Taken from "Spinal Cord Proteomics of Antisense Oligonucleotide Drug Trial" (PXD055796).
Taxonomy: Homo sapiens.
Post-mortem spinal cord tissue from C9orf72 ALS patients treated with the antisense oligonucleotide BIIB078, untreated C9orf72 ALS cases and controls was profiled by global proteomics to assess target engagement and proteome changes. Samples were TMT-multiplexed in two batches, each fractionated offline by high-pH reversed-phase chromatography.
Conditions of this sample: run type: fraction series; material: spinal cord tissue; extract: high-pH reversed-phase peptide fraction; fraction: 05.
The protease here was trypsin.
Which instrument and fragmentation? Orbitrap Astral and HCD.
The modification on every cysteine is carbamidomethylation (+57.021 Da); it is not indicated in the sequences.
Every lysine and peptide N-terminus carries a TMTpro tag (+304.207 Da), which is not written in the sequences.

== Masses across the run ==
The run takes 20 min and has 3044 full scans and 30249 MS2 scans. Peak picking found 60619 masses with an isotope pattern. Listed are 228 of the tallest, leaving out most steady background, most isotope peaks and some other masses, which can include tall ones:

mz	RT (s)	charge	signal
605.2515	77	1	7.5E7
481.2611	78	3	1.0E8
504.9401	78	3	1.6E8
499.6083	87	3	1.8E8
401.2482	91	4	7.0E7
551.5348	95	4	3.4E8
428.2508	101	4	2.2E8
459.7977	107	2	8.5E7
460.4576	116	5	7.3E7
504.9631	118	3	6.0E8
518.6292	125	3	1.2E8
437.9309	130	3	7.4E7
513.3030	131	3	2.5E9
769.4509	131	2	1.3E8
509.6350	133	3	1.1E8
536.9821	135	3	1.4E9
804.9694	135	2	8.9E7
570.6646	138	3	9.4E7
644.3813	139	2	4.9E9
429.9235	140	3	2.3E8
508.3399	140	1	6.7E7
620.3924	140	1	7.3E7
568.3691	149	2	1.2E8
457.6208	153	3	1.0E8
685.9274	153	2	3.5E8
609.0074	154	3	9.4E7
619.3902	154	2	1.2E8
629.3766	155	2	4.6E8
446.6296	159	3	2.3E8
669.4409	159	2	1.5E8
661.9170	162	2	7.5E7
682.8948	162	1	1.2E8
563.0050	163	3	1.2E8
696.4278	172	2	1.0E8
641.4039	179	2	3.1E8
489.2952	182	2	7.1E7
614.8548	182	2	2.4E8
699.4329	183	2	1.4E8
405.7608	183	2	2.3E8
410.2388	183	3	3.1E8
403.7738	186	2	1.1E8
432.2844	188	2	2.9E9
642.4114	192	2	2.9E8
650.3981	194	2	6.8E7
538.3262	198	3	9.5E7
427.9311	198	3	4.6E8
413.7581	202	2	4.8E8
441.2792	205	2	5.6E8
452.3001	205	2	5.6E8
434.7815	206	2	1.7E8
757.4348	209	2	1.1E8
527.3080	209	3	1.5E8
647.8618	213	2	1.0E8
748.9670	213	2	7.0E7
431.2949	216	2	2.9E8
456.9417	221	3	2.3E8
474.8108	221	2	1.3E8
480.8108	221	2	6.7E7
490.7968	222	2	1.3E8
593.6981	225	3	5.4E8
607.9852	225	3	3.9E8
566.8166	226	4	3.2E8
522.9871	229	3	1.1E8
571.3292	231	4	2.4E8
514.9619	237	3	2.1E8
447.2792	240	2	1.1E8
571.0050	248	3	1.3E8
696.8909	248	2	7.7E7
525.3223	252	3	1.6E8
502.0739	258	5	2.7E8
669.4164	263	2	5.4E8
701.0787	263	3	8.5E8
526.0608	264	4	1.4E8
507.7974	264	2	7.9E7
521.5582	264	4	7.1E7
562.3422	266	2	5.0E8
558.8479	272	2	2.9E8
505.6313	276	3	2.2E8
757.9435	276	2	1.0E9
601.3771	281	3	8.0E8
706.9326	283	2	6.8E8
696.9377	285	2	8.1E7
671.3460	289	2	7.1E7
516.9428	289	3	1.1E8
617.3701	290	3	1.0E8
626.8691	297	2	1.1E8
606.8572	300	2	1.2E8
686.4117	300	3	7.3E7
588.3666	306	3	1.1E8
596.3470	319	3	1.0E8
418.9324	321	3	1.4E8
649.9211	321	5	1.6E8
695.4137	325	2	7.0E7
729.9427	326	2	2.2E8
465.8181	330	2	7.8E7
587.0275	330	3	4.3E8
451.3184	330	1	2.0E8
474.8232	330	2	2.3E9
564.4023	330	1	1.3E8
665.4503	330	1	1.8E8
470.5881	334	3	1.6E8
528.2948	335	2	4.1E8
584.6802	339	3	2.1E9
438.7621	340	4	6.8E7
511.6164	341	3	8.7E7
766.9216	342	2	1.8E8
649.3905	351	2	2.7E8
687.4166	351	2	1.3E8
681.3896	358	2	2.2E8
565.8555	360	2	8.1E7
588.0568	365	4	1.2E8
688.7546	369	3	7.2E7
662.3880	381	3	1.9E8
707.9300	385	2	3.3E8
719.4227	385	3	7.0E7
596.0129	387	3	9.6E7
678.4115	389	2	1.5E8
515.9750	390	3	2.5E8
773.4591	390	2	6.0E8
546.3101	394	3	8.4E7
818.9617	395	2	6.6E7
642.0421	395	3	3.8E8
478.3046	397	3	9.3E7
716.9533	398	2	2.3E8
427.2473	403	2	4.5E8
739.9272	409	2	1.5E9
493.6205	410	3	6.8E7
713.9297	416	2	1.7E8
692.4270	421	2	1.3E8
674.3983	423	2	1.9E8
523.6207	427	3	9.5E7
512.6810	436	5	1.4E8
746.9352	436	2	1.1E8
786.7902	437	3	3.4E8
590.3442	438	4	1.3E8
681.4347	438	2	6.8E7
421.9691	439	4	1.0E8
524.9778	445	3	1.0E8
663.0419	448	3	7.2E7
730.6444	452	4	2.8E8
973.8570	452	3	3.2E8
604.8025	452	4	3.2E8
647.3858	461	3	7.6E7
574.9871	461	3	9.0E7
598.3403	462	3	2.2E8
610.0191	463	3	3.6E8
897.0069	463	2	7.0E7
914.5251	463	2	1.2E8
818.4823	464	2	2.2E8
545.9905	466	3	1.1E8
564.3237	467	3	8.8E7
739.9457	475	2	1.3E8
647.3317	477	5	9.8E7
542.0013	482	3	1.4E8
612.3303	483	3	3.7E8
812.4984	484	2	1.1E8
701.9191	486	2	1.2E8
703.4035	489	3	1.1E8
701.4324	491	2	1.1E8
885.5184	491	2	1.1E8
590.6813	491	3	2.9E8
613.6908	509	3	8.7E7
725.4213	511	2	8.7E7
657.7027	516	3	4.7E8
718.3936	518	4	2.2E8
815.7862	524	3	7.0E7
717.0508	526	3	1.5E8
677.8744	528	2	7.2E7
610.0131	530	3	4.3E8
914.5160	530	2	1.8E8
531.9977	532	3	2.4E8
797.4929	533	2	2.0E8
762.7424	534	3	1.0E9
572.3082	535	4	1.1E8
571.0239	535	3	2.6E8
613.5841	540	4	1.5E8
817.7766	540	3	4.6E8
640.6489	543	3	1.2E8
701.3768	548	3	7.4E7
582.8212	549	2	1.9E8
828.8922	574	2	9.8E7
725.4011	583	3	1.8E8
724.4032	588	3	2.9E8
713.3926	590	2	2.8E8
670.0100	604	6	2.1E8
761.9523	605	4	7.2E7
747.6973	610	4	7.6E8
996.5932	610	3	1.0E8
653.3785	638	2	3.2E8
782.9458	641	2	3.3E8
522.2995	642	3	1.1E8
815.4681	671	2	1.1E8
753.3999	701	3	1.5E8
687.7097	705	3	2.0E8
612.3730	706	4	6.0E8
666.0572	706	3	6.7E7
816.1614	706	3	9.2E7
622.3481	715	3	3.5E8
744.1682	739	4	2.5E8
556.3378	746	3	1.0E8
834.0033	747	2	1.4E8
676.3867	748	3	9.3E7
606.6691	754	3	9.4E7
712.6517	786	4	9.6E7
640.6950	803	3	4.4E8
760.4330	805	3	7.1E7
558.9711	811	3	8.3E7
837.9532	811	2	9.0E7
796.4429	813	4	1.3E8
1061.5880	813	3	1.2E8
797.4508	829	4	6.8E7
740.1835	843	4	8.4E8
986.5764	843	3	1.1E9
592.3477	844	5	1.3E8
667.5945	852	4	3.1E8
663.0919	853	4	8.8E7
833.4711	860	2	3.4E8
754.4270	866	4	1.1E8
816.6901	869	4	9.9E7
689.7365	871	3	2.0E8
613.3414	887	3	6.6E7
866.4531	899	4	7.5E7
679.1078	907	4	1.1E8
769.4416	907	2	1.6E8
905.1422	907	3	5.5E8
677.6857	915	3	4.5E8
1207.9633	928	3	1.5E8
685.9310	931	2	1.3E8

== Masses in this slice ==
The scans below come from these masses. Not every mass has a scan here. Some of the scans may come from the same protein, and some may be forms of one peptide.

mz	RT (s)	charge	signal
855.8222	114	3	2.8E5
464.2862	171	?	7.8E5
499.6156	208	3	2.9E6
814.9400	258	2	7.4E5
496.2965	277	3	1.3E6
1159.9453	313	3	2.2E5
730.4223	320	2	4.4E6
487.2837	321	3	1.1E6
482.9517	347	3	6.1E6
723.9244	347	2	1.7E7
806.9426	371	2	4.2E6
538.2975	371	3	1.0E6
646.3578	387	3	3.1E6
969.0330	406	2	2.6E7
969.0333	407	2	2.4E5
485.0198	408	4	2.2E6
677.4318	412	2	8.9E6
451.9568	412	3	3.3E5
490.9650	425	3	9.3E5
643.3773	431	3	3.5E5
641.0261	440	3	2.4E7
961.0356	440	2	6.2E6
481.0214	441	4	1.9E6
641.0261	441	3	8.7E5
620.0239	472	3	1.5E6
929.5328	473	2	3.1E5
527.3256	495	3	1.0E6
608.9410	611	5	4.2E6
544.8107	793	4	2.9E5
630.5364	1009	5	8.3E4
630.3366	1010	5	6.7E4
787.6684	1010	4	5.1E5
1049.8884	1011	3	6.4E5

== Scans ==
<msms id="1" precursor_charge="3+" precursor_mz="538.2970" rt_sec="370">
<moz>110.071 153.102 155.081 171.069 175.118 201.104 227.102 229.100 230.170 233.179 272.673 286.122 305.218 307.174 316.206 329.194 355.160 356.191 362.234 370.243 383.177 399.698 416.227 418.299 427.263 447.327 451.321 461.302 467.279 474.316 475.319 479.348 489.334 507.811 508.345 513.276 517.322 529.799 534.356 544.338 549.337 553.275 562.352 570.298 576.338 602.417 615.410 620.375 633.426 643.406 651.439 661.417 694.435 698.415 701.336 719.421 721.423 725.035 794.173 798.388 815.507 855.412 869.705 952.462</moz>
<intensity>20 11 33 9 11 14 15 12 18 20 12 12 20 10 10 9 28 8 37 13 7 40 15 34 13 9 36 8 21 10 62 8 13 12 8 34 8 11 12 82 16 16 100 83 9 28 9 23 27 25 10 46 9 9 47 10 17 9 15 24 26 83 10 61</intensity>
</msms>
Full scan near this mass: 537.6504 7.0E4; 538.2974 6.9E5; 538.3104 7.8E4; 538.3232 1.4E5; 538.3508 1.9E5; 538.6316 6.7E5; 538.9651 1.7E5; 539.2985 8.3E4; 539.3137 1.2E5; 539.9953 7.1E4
Peptide call: GISVPGPMGPSGPR, firm, 99%
Protein: Collagen alpha-1(I) chain (COL1A1, P02452)
Ions assigned:
b3: 562.35
y9: 855.41
y6: 570.30
b3-H2O: 544.34
b2: 475.32
y10: 952.46
y7: 701.34
b4: 661.42
y8 2+: 399.70
b1: 362.23
y5: 513.28
int(PG): 155.08
a4: 633.43
b4-H2O: 643.41
y8: 798.39
y6-NH3: 553.28
y4: 416.23
int(PM-CO): 201.10
a3: 534.36
int(GPM): 286.12
int(PM): 229.10
y1: 175.12
y3: 329.19
a2: 447.33
int(PGPM): 383.18

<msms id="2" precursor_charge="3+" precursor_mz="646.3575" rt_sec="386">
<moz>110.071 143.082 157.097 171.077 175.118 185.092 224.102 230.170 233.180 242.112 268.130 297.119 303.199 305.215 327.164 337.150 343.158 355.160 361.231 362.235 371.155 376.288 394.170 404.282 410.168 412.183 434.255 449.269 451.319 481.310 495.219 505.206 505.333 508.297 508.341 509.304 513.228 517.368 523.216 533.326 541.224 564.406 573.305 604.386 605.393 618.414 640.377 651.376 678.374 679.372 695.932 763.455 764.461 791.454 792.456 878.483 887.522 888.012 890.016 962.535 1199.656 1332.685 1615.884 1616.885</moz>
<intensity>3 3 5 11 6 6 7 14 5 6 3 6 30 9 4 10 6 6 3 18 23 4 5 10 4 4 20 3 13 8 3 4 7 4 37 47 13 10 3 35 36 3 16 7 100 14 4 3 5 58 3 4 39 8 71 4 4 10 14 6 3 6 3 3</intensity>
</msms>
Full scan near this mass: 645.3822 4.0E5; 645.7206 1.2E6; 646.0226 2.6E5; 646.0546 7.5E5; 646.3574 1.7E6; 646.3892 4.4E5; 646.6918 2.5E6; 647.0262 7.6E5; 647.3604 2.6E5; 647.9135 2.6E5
Peptide call: GFP[Oxidation]GLP[Oxidation]GPSGEPGK, fair, 75%; or something else, speculative, 25%
Protein: Collagen alpha-1(I) chain (COL1A1, P02452) (or a close relative), if the peptide is right
Ions assigned:
y3: 605.39
b5: 792.46
b4: 679.37
b2: 509.30
a5: 764.46
y2: 508.34
int(P[Oxidation]GPSGE): 541.22
y3 2+: 303.20
int(PSGE): 371.16
b1: 362.24
y9 2+: 573.31
y1: 451.32
int(P[Oxidation]G): 171.08
tag ion: 305.22
a2: 481.31
y5: 791.45
int(GPS-H2O): 224.10
int(GPS): 242.11
b7: 962.54
int(PS): 185.09
b11: 1332.69
int(P[Oxidation]GPS): 355.16
int(PS-CO): 157.10
int(P[Oxidation]GPSG): 412.18
y6: 878.48
a4: 651.38
int(P[Oxidation]G-CO): 143.08
int(P[Oxidation]GP): 268.13

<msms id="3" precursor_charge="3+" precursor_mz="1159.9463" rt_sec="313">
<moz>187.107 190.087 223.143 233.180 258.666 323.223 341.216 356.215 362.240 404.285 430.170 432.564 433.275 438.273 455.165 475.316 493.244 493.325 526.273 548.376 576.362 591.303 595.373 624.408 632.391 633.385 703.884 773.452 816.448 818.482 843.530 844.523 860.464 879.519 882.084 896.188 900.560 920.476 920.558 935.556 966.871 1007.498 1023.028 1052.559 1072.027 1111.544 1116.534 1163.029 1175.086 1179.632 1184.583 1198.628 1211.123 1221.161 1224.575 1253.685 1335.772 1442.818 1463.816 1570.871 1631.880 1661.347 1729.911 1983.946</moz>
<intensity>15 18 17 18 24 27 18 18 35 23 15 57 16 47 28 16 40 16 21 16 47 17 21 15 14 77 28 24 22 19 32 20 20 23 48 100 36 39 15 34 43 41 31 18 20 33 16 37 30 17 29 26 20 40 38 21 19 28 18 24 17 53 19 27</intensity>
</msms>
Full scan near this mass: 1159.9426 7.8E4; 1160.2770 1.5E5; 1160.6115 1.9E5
Peptide call: GLTGPIGPP[Oxidation]GPAGAP[Oxidation]GDKGESGPSGPAGPTGAR, speculative, 35%; or something else, fair, 65%
Protein: Collagen alpha-1(I) chain (COL1A1, P02452), if the peptide is right
Ions assigned:
b4: 633.39
b3: 576.36
y12-NH3: 1007.50
b7: 900.56
b1: 362.24
y13: 1111.54
b6: 843.53
y24 2+: 1184.58
y21 2+: 1072.03
b12: 1335.77
y16: 1729.91
b14: 1463.82
b2: 475.32
a3: 548.38

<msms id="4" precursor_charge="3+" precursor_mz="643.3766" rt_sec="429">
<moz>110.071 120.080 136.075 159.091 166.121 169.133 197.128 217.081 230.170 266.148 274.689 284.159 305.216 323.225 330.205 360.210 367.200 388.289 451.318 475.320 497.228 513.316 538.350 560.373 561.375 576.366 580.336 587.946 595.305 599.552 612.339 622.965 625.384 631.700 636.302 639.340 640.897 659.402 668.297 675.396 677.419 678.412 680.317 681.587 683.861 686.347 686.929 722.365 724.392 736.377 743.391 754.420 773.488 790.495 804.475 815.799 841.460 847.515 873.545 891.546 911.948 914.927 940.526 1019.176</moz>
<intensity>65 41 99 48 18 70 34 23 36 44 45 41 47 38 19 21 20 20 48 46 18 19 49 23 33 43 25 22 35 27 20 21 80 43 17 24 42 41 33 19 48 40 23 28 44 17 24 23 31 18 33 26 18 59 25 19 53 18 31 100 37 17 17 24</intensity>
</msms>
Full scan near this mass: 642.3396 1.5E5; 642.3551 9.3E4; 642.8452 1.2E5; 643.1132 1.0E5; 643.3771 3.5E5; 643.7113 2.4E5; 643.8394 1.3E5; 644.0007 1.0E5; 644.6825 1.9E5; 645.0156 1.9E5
Peptide call: GLTTLTPVSESSK, firm, 99%
Protein: Sodium- and chloride-dependent creatine transporter 1 (SLC6A8, P48029)
Ions assigned:
b6: 891.55
y3: 625.38
b5: 790.50
y5: 841.46
y2: 538.35
y1: 451.32
b4: 677.42
tag ion: 305.22
b2: 475.32
int(PVS-H2O): 266.15
b3: 576.37
int(PVS): 284.16
b4-H2O: 659.40
b6-H2O: 873.55
y4: 754.42
y6: 940.53

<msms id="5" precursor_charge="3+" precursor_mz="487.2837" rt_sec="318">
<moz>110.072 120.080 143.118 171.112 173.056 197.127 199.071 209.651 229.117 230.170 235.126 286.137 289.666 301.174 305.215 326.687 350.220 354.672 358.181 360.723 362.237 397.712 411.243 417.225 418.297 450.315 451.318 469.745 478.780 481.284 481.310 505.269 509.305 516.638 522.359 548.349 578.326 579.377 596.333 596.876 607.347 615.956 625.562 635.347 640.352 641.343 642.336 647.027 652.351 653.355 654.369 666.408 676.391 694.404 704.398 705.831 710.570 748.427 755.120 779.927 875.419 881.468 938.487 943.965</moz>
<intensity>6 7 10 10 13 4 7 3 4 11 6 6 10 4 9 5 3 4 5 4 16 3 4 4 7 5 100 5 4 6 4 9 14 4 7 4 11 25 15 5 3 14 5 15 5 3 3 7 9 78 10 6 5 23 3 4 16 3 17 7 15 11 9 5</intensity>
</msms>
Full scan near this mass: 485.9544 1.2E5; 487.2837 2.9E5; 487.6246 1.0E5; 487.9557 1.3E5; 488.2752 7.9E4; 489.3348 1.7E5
Peptide call: GFSGLDGAK, firm, 99%
Protein: Collagen alpha-1(I) chain (COL1A1, P02452)
Ions assigned:
y1: 451.32
b4: 653.36
y3: 579.38
y4: 694.40
b1: 362.24
b4-H2O: 635.35
b3: 596.33
b2: 509.31
int(DG): 173.06
b3-H2O: 578.33
b6: 881.47
int(GL-CO): 143.12
int(GL): 171.11
tag ion: 305.22
b7: 938.49
imm. F: 120.08
y2: 522.36
int(GLD): 286.14
precursor-H2O 3+: 481.28
y4-H2O: 676.39
a2: 481.31
int(LD): 229.12
b5-H2O: 748.43

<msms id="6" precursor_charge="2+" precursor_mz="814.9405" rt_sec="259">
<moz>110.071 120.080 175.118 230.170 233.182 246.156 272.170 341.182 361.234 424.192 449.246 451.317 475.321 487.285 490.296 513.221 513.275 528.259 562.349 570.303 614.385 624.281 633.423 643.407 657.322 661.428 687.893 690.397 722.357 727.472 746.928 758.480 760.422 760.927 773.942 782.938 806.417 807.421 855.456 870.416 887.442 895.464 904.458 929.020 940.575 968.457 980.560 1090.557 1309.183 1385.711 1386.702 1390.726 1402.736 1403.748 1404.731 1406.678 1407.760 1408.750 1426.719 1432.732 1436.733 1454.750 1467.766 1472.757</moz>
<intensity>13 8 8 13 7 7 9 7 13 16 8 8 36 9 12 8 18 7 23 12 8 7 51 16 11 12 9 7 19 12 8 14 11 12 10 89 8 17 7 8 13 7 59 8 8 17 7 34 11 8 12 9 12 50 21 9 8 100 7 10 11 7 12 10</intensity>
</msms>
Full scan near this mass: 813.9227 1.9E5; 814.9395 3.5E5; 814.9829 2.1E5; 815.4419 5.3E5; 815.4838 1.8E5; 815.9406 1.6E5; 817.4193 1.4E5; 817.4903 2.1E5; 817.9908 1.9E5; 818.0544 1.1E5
Against scan 1, the neutral mass is about 16.00 Da heavier. Shared peaks include that scan's b2, b3, y1, y5 and y6. Moved by the same mass: that scan's y10 to 968.46.
Peptide call: GISVP[Oxidation]GPMGPSGPR, tentative, 55%; or GISVPGPM[Oxidation]GPSGPR, tentative, 40%; or GISVPGP[Oxidation]MGPSGPR, speculative, 5%
Protein: Collagen alpha-1(I) chain (COL1A1, P02452)
Ions assigned (top candidate):
b2: 475.32
b3: 562.35
y5: 513.28
y10: 968.46
b4-H2O: 643.41
y6: 570.30
b13-H2O: 1436.73
y2: 272.17
y1: 175.12
precursor-NH3 2+: 806.42
b13: 1454.75

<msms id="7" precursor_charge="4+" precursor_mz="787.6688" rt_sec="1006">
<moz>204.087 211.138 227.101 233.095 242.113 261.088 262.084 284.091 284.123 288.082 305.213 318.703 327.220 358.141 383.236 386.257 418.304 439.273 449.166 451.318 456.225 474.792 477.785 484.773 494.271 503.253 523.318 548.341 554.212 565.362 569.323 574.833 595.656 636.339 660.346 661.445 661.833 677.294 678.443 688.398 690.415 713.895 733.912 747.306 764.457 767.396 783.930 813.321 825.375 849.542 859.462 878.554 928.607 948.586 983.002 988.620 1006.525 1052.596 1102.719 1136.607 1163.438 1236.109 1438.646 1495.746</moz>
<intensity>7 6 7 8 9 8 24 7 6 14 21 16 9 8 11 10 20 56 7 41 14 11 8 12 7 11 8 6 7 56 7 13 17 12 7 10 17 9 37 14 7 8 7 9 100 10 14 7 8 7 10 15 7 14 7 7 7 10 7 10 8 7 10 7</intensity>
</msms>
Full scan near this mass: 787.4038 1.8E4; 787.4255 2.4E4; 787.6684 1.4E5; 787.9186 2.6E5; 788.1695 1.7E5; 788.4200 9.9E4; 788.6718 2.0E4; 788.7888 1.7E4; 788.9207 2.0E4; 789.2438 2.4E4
Peptide call: LFAQLAGDDMEVSATELM[Oxidation]NILNK, good, 90%
Protein: Calpain small subunit 1 (CAPNS1, P04632)
Ions assigned:
b4: 764.46
b2: 565.36
y1: 451.32
y3: 678.44
tag ion: 305.21
b1: 418.30
b6: 948.59
int(GDD): 288.08
y7-NH3 2+: 574.83
y6: 1052.60
b11: 1495.75
y10 2+: 733.91
y2-NH3: 548.34

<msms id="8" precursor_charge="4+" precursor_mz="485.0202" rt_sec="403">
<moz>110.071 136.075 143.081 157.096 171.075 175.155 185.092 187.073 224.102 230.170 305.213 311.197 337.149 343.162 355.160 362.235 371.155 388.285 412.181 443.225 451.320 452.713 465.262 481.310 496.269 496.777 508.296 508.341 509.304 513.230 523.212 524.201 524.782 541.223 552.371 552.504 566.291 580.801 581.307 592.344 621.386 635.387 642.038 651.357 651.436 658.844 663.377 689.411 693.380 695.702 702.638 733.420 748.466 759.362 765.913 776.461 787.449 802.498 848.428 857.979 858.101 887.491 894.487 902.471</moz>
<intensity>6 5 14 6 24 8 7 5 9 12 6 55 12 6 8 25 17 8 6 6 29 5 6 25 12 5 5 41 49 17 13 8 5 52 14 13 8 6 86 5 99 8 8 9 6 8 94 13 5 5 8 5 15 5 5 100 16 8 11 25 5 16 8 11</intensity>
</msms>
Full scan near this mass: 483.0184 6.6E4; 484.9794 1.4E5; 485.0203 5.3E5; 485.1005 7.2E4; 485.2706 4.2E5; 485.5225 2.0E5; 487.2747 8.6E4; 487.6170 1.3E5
Peptide call: GFPGLP[Oxidation]GPSGEP[Oxidation]GK, good, 90%
Protein: Collagen alpha-1(I) chain (COL1A1, P02452) (or a close relative)
Ions assigned:
b5: 776.46
y3: 621.39
b4: 663.38
y9 2+: 581.31
y3 2+: 311.20
int(P[Oxidation]GPSGE): 541.22
b2: 509.30
y2: 508.34
y1: 451.32
b1: 362.24
a2: 481.31
int(P[Oxidation]G): 171.08
int(PSGE): 371.16
a5: 748.47
int(P[Oxidation]G-CO): 143.08
y7 2+: 496.27
int(P[Oxidation]GPS): 355.16
a4: 635.39
y6: 894.49
int(PS): 185.09
tag ion: 305.21
int(PS-CO): 157.10
int(P[Oxidation]GPSG): 412.18
y8 2+: 524.78

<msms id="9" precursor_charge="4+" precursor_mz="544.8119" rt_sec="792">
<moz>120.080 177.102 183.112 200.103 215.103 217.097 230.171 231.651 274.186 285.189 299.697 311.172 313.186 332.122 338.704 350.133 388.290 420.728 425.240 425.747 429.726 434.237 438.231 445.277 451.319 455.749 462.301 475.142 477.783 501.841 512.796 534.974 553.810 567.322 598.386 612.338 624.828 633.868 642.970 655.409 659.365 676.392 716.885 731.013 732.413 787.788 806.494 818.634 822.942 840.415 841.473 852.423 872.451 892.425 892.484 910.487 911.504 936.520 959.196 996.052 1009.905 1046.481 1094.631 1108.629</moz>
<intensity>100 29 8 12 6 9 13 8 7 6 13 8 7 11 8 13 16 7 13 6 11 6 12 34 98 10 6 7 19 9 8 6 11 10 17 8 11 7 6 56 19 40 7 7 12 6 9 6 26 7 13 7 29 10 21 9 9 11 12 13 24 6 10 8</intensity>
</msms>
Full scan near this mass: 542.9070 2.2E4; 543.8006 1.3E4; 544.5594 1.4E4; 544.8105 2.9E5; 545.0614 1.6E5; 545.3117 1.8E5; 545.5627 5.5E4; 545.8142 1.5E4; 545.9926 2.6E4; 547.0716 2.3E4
Peptide call: no peptide assigned

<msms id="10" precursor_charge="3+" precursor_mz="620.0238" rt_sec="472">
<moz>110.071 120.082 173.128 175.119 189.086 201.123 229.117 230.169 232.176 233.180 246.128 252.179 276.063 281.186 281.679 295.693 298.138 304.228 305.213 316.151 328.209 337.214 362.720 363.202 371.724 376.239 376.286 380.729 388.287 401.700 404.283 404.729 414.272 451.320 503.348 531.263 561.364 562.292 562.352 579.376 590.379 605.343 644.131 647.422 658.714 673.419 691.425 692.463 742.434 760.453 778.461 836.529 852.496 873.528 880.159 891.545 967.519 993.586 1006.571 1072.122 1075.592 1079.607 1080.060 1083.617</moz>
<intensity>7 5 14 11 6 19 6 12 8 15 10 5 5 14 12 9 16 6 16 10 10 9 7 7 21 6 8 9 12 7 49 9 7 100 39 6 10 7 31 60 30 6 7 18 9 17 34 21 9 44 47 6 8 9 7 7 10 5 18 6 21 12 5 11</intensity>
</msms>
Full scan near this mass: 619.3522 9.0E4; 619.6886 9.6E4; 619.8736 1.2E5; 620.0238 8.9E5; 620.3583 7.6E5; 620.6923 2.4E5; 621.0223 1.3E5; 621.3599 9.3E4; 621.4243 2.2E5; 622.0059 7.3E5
Peptide call: VVSTSLDCLQK, firm, 99%
Protein: Brefeldin A-inhibited guanine nucleotide-exchange protein 2 (ARFGEF2, Q9Y6D5)
Ions assigned:
y1: 451.32
y2: 579.38
b1: 404.28
b5: 778.46
b5-H2O: 760.45
b2: 503.35
b4: 691.43
y2-NH3: 562.35
b3: 590.38
y3: 692.46
int(SL): 201.12
b7: 1006.57
b4-H2O: 673.42
int(SLD-H2O): 298.14
tag ion: 305.21
int(SL-CO): 173.13
y2-NH3 2+: 281.68
y5: 967.52
y2-H2O: 561.36
int(SLD): 316.15
b6-H2O: 873.53
a1: 376.29
y4: 852.50
b6: 891.55
int(ST): 189.09
int(LD): 229.12
int(DC): 276.06

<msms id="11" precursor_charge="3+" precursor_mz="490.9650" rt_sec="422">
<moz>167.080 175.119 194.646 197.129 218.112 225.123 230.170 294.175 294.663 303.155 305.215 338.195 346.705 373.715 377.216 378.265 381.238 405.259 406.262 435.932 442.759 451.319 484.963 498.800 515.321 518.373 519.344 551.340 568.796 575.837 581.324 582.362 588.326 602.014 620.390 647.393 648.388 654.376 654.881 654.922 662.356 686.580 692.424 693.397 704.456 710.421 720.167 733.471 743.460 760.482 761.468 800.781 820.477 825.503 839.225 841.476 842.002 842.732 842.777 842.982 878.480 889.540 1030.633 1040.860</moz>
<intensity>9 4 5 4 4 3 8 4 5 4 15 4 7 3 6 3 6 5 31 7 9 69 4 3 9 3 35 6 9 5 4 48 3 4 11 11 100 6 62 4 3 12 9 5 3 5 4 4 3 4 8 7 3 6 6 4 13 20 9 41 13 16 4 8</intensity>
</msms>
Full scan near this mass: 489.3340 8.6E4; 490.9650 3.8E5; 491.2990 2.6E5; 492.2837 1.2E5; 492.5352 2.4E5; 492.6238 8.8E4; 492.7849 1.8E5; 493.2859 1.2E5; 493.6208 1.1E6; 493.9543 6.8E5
Peptide call: TIELQMK, tentative, 50%; or TLEIQMK, tentative, 50%
Protein: NADPH oxidase 2 (CYBB, P04839) (or a close relative)
Ions assigned (top candidate):
b3: 648.39
y1: 451.32
y2: 582.36
b2: 519.34
b1: 406.26
b5: 889.54
tag ion: 305.22
a3: 620.39
b4: 761.47
y3-NH3: 693.40
y3: 710.42
precursor-H2O 3+: 484.96
a1: 378.27
b4-H2O: 743.46

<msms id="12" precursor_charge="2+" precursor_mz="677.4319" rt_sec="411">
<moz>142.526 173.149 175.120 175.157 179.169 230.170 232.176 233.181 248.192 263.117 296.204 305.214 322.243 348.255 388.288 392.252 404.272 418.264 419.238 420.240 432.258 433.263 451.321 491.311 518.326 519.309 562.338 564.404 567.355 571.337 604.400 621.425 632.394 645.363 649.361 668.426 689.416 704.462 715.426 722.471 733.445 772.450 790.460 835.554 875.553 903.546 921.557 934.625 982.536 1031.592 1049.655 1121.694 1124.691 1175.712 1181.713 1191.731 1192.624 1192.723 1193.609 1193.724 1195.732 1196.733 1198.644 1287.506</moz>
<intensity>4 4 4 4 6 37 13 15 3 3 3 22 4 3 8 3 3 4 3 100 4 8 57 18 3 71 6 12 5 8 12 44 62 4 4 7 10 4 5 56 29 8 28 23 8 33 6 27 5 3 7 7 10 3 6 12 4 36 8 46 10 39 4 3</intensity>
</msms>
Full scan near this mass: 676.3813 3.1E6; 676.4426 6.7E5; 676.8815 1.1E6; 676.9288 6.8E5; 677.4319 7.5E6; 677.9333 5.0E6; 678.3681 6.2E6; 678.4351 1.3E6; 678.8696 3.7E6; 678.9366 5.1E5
Peptide call: DVITGLK, firm, 99%
Protein: NADPH oxidase 2 (CYBB, P04839) (or a close relative)
Ions assigned:
b1: 420.24
b2: 519.31
b3: 632.39
y1: 451.32
y4: 722.47
y3: 621.43
b6: 903.55
b4: 733.45
b5: 790.46
y6: 934.63
y5: 835.55
tag ion: 305.21
a2: 491.31
y2: 564.40
a3: 604.40
b5-H2O: 772.45
a6: 875.55
precursor-H2O 2+: 668.43
b4-H2O: 715.43
y4-H2O: 704.46

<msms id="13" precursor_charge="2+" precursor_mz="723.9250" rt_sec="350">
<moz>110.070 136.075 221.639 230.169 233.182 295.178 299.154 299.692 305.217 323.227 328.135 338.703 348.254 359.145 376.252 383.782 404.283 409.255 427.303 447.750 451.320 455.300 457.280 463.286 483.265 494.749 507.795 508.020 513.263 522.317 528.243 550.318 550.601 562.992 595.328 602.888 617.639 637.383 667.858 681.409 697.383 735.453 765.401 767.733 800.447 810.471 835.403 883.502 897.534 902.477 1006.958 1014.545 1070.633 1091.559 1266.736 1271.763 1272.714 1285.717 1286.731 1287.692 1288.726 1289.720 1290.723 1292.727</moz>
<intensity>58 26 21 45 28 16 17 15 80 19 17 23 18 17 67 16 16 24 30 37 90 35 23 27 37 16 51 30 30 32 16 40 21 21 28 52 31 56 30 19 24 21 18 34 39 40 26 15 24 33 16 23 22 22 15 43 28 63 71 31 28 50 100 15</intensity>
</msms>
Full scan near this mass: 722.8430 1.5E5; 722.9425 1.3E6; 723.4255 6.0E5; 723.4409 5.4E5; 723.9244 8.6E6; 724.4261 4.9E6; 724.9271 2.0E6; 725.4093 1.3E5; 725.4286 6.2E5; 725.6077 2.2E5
Peptide call: ASSFLGEK, firm, 99%
Protein: Complement C4-B (C4B, P0C0L5)
Ions assigned:
y1: 451.32
tag ion: 305.22
b1: 376.25
y3: 637.38
b5: 810.47
b3: 550.32
a3: 522.32
b2: 463.29
b4: 697.38
y5: 897.53
a1: 348.25

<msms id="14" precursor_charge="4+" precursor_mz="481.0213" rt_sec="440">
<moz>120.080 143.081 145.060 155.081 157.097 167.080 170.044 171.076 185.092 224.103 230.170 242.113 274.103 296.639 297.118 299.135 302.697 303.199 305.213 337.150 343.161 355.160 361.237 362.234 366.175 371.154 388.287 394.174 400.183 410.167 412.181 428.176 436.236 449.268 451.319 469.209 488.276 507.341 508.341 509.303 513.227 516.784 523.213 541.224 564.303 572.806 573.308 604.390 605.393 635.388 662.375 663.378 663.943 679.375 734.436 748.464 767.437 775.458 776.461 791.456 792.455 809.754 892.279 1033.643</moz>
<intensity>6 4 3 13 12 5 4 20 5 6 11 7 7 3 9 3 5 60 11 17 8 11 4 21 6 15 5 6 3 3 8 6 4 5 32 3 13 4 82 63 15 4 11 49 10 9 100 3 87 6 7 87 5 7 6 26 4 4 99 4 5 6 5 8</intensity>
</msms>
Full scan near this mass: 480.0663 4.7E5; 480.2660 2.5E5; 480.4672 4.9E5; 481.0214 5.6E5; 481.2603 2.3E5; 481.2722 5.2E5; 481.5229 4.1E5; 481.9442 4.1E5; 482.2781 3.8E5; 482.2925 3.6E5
Relative to scan 8, the neutral mass is about 16.00 Da lighter. Recurring here: that scan's b1, b2, b4, b5, y1 and y2. Shifted by that mass, divided by the ion's charge: scan 8's y3 to 605.39, y3 2+ to 303.20, y7 2+ to 488.28, y8 2+ to 516.78, y9 2+ to 573.31.
Peptide call: GFPGLP[Oxidation]GPSGEPGK, good, 90%
Protein: Collagen alpha-1(I) chain (COL1A1, P02452) (or a close relative)
Ions assigned:
y9 2+: 573.31
b5: 776.46
y3: 605.39
b4: 663.38
y2: 508.34
b2: 509.30
y3 2+: 303.20
int(P[Oxidation]GPSGE): 541.22
y1: 451.32
a5: 748.46
b1: 362.23
int(P[Oxidation]G): 171.08
int(PSGE): 371.15
int(PG): 155.08
y7 2+: 488.28
int(PS-CO): 157.10
tag ion: 305.21
int(P[Oxidation]GPS): 355.16
y9-H2O 2+: 564.30
int(P[Oxidation]GPSG): 412.18
int(SGE): 274.10
int(GPS): 242.11
int(GPS-H2O): 224.10
y4: 734.44
imm. F: 120.08
int(PS): 185.09
int(PS-H2O): 167.08
y8 2+: 516.78
y5: 791.46
int(P[Oxidation]G-CO): 143.08
int(SG): 145.06
int(GPSG): 299.14

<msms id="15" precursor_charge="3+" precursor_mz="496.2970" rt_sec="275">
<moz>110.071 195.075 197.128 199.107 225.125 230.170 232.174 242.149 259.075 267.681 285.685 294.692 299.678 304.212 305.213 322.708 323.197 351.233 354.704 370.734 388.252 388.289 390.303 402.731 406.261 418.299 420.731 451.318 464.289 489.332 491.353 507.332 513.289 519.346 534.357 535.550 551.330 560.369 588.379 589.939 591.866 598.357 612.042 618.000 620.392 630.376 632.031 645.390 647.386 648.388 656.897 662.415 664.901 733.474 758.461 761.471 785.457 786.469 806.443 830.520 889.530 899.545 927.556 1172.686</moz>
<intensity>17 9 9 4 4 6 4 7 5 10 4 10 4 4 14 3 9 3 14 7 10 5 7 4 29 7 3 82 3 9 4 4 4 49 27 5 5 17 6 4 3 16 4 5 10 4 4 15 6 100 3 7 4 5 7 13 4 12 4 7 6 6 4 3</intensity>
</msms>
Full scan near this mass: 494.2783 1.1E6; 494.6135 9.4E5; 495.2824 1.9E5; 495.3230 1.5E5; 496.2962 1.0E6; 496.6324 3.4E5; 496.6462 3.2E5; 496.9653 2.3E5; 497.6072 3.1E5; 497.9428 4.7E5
Peptide call: TIELQM[Oxidation]K, fair, 80%; or TLEIQM[Oxidation]K, speculative, 20%
Protein: NADPH oxidase 2 (CYBB, P04839) (or a close relative)
Ions assigned (top candidate):
b3: 648.39
y1: 451.32
b2: 519.35
b1: 406.26
y2-CH4SO: 534.36
y2: 598.36
tag ion: 305.21
b4: 761.47
y2-CH4SO 2+: 267.68
a3: 620.39
y3-CH4SO: 662.42
int(LQ): 242.15
b5: 889.53
a4: 733.47
b3-H2O: 630.38
y2 2+: 299.68
a2: 491.35

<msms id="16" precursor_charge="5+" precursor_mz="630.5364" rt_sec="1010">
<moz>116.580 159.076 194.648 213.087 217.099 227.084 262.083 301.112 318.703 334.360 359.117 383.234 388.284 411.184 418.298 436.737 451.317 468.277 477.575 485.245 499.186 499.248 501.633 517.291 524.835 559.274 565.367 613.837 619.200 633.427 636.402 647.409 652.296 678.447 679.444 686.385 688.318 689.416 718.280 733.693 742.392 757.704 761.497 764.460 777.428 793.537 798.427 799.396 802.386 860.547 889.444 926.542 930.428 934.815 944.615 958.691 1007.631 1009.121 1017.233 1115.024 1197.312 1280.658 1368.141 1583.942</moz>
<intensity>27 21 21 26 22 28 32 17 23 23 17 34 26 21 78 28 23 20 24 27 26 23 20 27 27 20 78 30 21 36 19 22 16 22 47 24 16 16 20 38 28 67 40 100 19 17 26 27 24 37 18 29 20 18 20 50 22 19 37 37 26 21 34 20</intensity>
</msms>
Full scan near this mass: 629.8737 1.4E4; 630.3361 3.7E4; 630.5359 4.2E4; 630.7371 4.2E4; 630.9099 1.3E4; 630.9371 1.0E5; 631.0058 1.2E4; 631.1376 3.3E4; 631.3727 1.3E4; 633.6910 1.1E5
Peptide call: LFAQLAGDDMEVSATELM[Oxidation]NILNK as its M+1 isotope, fair, 65%; or LFAQLAGDDM[Oxidation]EVSATELMNILNK as its M+1 isotope, speculative, 15%; or something else, speculative, 20%
Protein: Calpain small subunit 1 (CAPNS1, P04632), if the peptide is right
Ions assigned (top candidate):
b4: 764.46
b2: 565.37
b1: 418.30
y1: 451.32
y3: 678.45
y11 2+: 777.43
b3: 636.40

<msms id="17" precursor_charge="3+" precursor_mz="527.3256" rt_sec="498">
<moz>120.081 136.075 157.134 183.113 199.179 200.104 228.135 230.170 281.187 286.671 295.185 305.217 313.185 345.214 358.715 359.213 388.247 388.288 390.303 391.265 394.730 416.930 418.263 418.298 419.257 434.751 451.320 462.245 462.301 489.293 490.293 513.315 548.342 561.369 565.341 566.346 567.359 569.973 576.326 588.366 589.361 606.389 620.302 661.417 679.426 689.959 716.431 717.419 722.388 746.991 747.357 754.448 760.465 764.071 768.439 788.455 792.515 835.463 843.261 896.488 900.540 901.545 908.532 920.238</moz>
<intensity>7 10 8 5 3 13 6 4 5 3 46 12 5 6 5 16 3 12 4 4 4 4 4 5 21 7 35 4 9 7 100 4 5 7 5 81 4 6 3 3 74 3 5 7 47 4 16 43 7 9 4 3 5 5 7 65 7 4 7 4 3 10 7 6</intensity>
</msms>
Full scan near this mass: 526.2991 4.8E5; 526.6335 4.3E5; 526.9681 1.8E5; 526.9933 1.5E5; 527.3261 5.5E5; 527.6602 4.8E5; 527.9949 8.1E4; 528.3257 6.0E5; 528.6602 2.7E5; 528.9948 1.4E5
Peptide call: NAVQALIDK, firm, 99%
Protein: DGAT1/2-independent enzyme synthesizing storage lipids (TMEM68, Q96MH6)
Ions assigned:
b2: 490.29
y2: 566.35
b3: 589.36
b5: 788.46
y3: 679.43
b4: 717.42
y1: 451.32
b1: 419.26
int(QA): 200.10
b6: 901.55
a2: 462.30
y4: 792.52
y3-H2O: 661.42
a3: 561.37
int(VQ): 228.14
a5: 760.47
int(QAL): 313.19
a1: 391.27
y4-NH3 2+: 388.25

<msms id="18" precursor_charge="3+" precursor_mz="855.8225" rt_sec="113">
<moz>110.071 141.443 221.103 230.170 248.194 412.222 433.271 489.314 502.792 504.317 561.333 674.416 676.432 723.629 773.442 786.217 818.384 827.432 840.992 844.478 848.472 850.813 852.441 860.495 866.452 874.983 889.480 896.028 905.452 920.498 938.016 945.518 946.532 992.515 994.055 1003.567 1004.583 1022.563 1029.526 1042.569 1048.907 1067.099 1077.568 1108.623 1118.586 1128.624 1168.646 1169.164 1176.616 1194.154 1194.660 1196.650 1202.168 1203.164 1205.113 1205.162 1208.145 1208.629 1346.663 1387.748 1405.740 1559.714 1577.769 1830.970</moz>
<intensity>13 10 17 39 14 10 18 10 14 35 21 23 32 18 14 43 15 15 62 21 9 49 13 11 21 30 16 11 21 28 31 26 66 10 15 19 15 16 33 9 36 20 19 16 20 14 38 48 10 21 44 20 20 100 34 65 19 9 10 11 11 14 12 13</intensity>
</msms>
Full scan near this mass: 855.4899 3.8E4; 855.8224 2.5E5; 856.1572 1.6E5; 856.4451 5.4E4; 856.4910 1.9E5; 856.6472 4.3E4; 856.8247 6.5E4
Peptide call: GAAGLP[Oxidation]GP[Oxidation]KGDRGDAGPK, fair, 75%; or something else, speculative, 25%
Protein: Collagen alpha-1(I) chain (COL1A1, P02452), if the peptide is right
Ions assigned:
y13 2+: 946.53
b3: 504.32
y4: 676.43
y13-NH3 2+: 938.02
b14 2+: 945.52
b5: 674.42
b4: 561.33
b7: 844.48
y16 2+: 1067.10
b2: 433.27
y15-H2O 2+: 1022.56
y7: 1004.58
y14-H2O 2+: 994.06
y7 2+: 502.79
y5-H2O: 773.44
y9: 1176.62
y6: 848.47

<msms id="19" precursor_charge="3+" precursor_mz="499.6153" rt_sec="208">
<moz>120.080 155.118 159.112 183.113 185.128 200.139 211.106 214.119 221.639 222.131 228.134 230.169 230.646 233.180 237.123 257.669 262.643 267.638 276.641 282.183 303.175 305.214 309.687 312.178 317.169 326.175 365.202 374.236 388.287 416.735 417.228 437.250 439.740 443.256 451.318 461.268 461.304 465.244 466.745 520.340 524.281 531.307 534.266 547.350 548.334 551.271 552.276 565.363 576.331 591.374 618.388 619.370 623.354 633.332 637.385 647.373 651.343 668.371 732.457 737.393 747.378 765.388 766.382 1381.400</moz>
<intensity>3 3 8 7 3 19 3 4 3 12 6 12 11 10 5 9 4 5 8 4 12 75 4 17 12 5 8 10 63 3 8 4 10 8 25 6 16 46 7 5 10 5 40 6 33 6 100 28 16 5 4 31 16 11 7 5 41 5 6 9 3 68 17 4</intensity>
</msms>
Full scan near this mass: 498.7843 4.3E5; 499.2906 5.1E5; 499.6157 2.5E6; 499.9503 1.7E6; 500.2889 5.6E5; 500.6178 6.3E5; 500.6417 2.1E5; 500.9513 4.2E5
Peptide call: CSVNLAN[Ammonia-loss]K, tentative, 55%; or something else, tentative, 45%
Protein: Isoform 1 of Four and a half LIM domains protein 1 (FHL1, Q13642-1) (or a close relative), if the peptide is right
Ions assigned:
b2: 552.28
tag ion: 305.21
b4: 765.39
b1: 465.24
b3: 651.34
b2-H2O: 534.27
y2: 548.33
y3: 619.37
y1: 451.32
int(NL-CO): 200.14
a3: 623.35
b3-H2O: 633.33
a2: 524.28
a4: 737.39
int(NL): 228.13
y4: 732.46
y2-NH3: 531.31
a1: 437.25
int(VN): 214.12
int(LA): 185.13
b4-H2O: 747.38

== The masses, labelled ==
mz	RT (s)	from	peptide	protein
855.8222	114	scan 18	GAAGLP[Oxidation]GP[Oxidation]KGDRGDAGPK (uncertain)	COL1A1, if the peptide is right
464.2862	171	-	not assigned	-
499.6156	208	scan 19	CSVNLAN[Ammonia-loss]K (uncertain)	FHL1 (or a close relative), if the peptide is right
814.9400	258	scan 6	GISVP[Oxidation]GPMGPSGPR (site uncertain)	COL1A1
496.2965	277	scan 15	TIELQM[Oxidation]K (I or L uncertain)	CYBB (or a close relative)
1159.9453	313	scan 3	GLTGPIGPP[Oxidation]GPAGAP[Oxidation]GDKGESGPSGPAGPTGAR (only a guess)	COL1A1, if the peptide is right
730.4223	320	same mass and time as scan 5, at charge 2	GFSGLDGAK	COL1A1
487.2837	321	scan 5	GFSGLDGAK	COL1A1
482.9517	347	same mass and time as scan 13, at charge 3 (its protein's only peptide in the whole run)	ASSFLGEK	C4B (rests on one peptide)
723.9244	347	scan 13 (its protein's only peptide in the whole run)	ASSFLGEK	C4B (rests on one peptide)
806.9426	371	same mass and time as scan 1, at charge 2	GISVPGPMGPSGPR	COL1A1
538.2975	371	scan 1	GISVPGPMGPSGPR	COL1A1
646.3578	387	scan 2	GFP[Oxidation]GLP[Oxidation]GPSGEPGK (uncertain)	COL1A1 (or a close relative), if the peptide is right
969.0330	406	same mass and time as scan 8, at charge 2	GFPGLP[Oxidation]GPSGEP[Oxidation]GK	COL1A1 (or a close relative)
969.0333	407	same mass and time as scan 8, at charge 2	GFPGLP[Oxidation]GPSGEP[Oxidation]GK	COL1A1 (or a close relative)
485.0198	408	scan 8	GFPGLP[Oxidation]GPSGEP[Oxidation]GK	COL1A1 (or a close relative)
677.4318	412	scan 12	DVITGLK	CYBB (or a close relative)
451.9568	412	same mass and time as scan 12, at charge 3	DVITGLK	CYBB (or a close relative)
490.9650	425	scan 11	TIELQMK (I or L uncertain)	CYBB (or a close relative)
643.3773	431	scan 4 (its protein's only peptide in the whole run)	GLTTLTPVSESSK	SLC6A8 (rests on one peptide)
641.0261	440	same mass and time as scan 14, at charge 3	GFPGLP[Oxidation]GPSGEPGK	COL1A1 (or a close relative)
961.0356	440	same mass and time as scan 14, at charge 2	GFPGLP[Oxidation]GPSGEPGK	COL1A1 (or a close relative)
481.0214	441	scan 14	GFPGLP[Oxidation]GPSGEPGK	COL1A1 (or a close relative)
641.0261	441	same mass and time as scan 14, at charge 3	GFPGLP[Oxidation]GPSGEPGK	COL1A1 (or a close relative)
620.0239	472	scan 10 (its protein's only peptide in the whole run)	VVSTSLDCLQK	ARFGEF2 (rests on one peptide)
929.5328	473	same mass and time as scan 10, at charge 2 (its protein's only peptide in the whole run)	VVSTSLDCLQK	ARFGEF2 (rests on one peptide)
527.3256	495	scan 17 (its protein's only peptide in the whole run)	NAVQALIDK	TMEM68 (rests on one peptide)
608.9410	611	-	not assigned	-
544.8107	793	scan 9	not assigned	-
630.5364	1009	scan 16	LFAQLAGDDMEVSATELM[Oxidation]NILNK as its M+1 isotope (uncertain)	CAPNS1, if the peptide is right
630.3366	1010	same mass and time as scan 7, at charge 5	LFAQLAGDDMEVSATELM[Oxidation]NILNK	CAPNS1
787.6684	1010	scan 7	LFAQLAGDDMEVSATELM[Oxidation]NILNK	CAPNS1
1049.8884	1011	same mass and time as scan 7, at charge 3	LFAQLAGDDMEVSATELM[Oxidation]NILNK	CAPNS1

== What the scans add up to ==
- Scans 1, 5, 6, 8 and 14: 3 peptides of Collagen alpha-1(I) chain (COL1A1, P02452). These scans cover residues 174-187, 269-277 and 971-984 of its 1464 residues. 1 of the peptides could also come from a close relative. Scans 2, 3 and 18 may belong here too.
- Scans 11, 12 and 15: 2 peptides of NADPH oxidase 2 (CYBB, P04839). These scans cover residues 307-313 and 500-506 of its 570 residues. Each could also come from a close relative.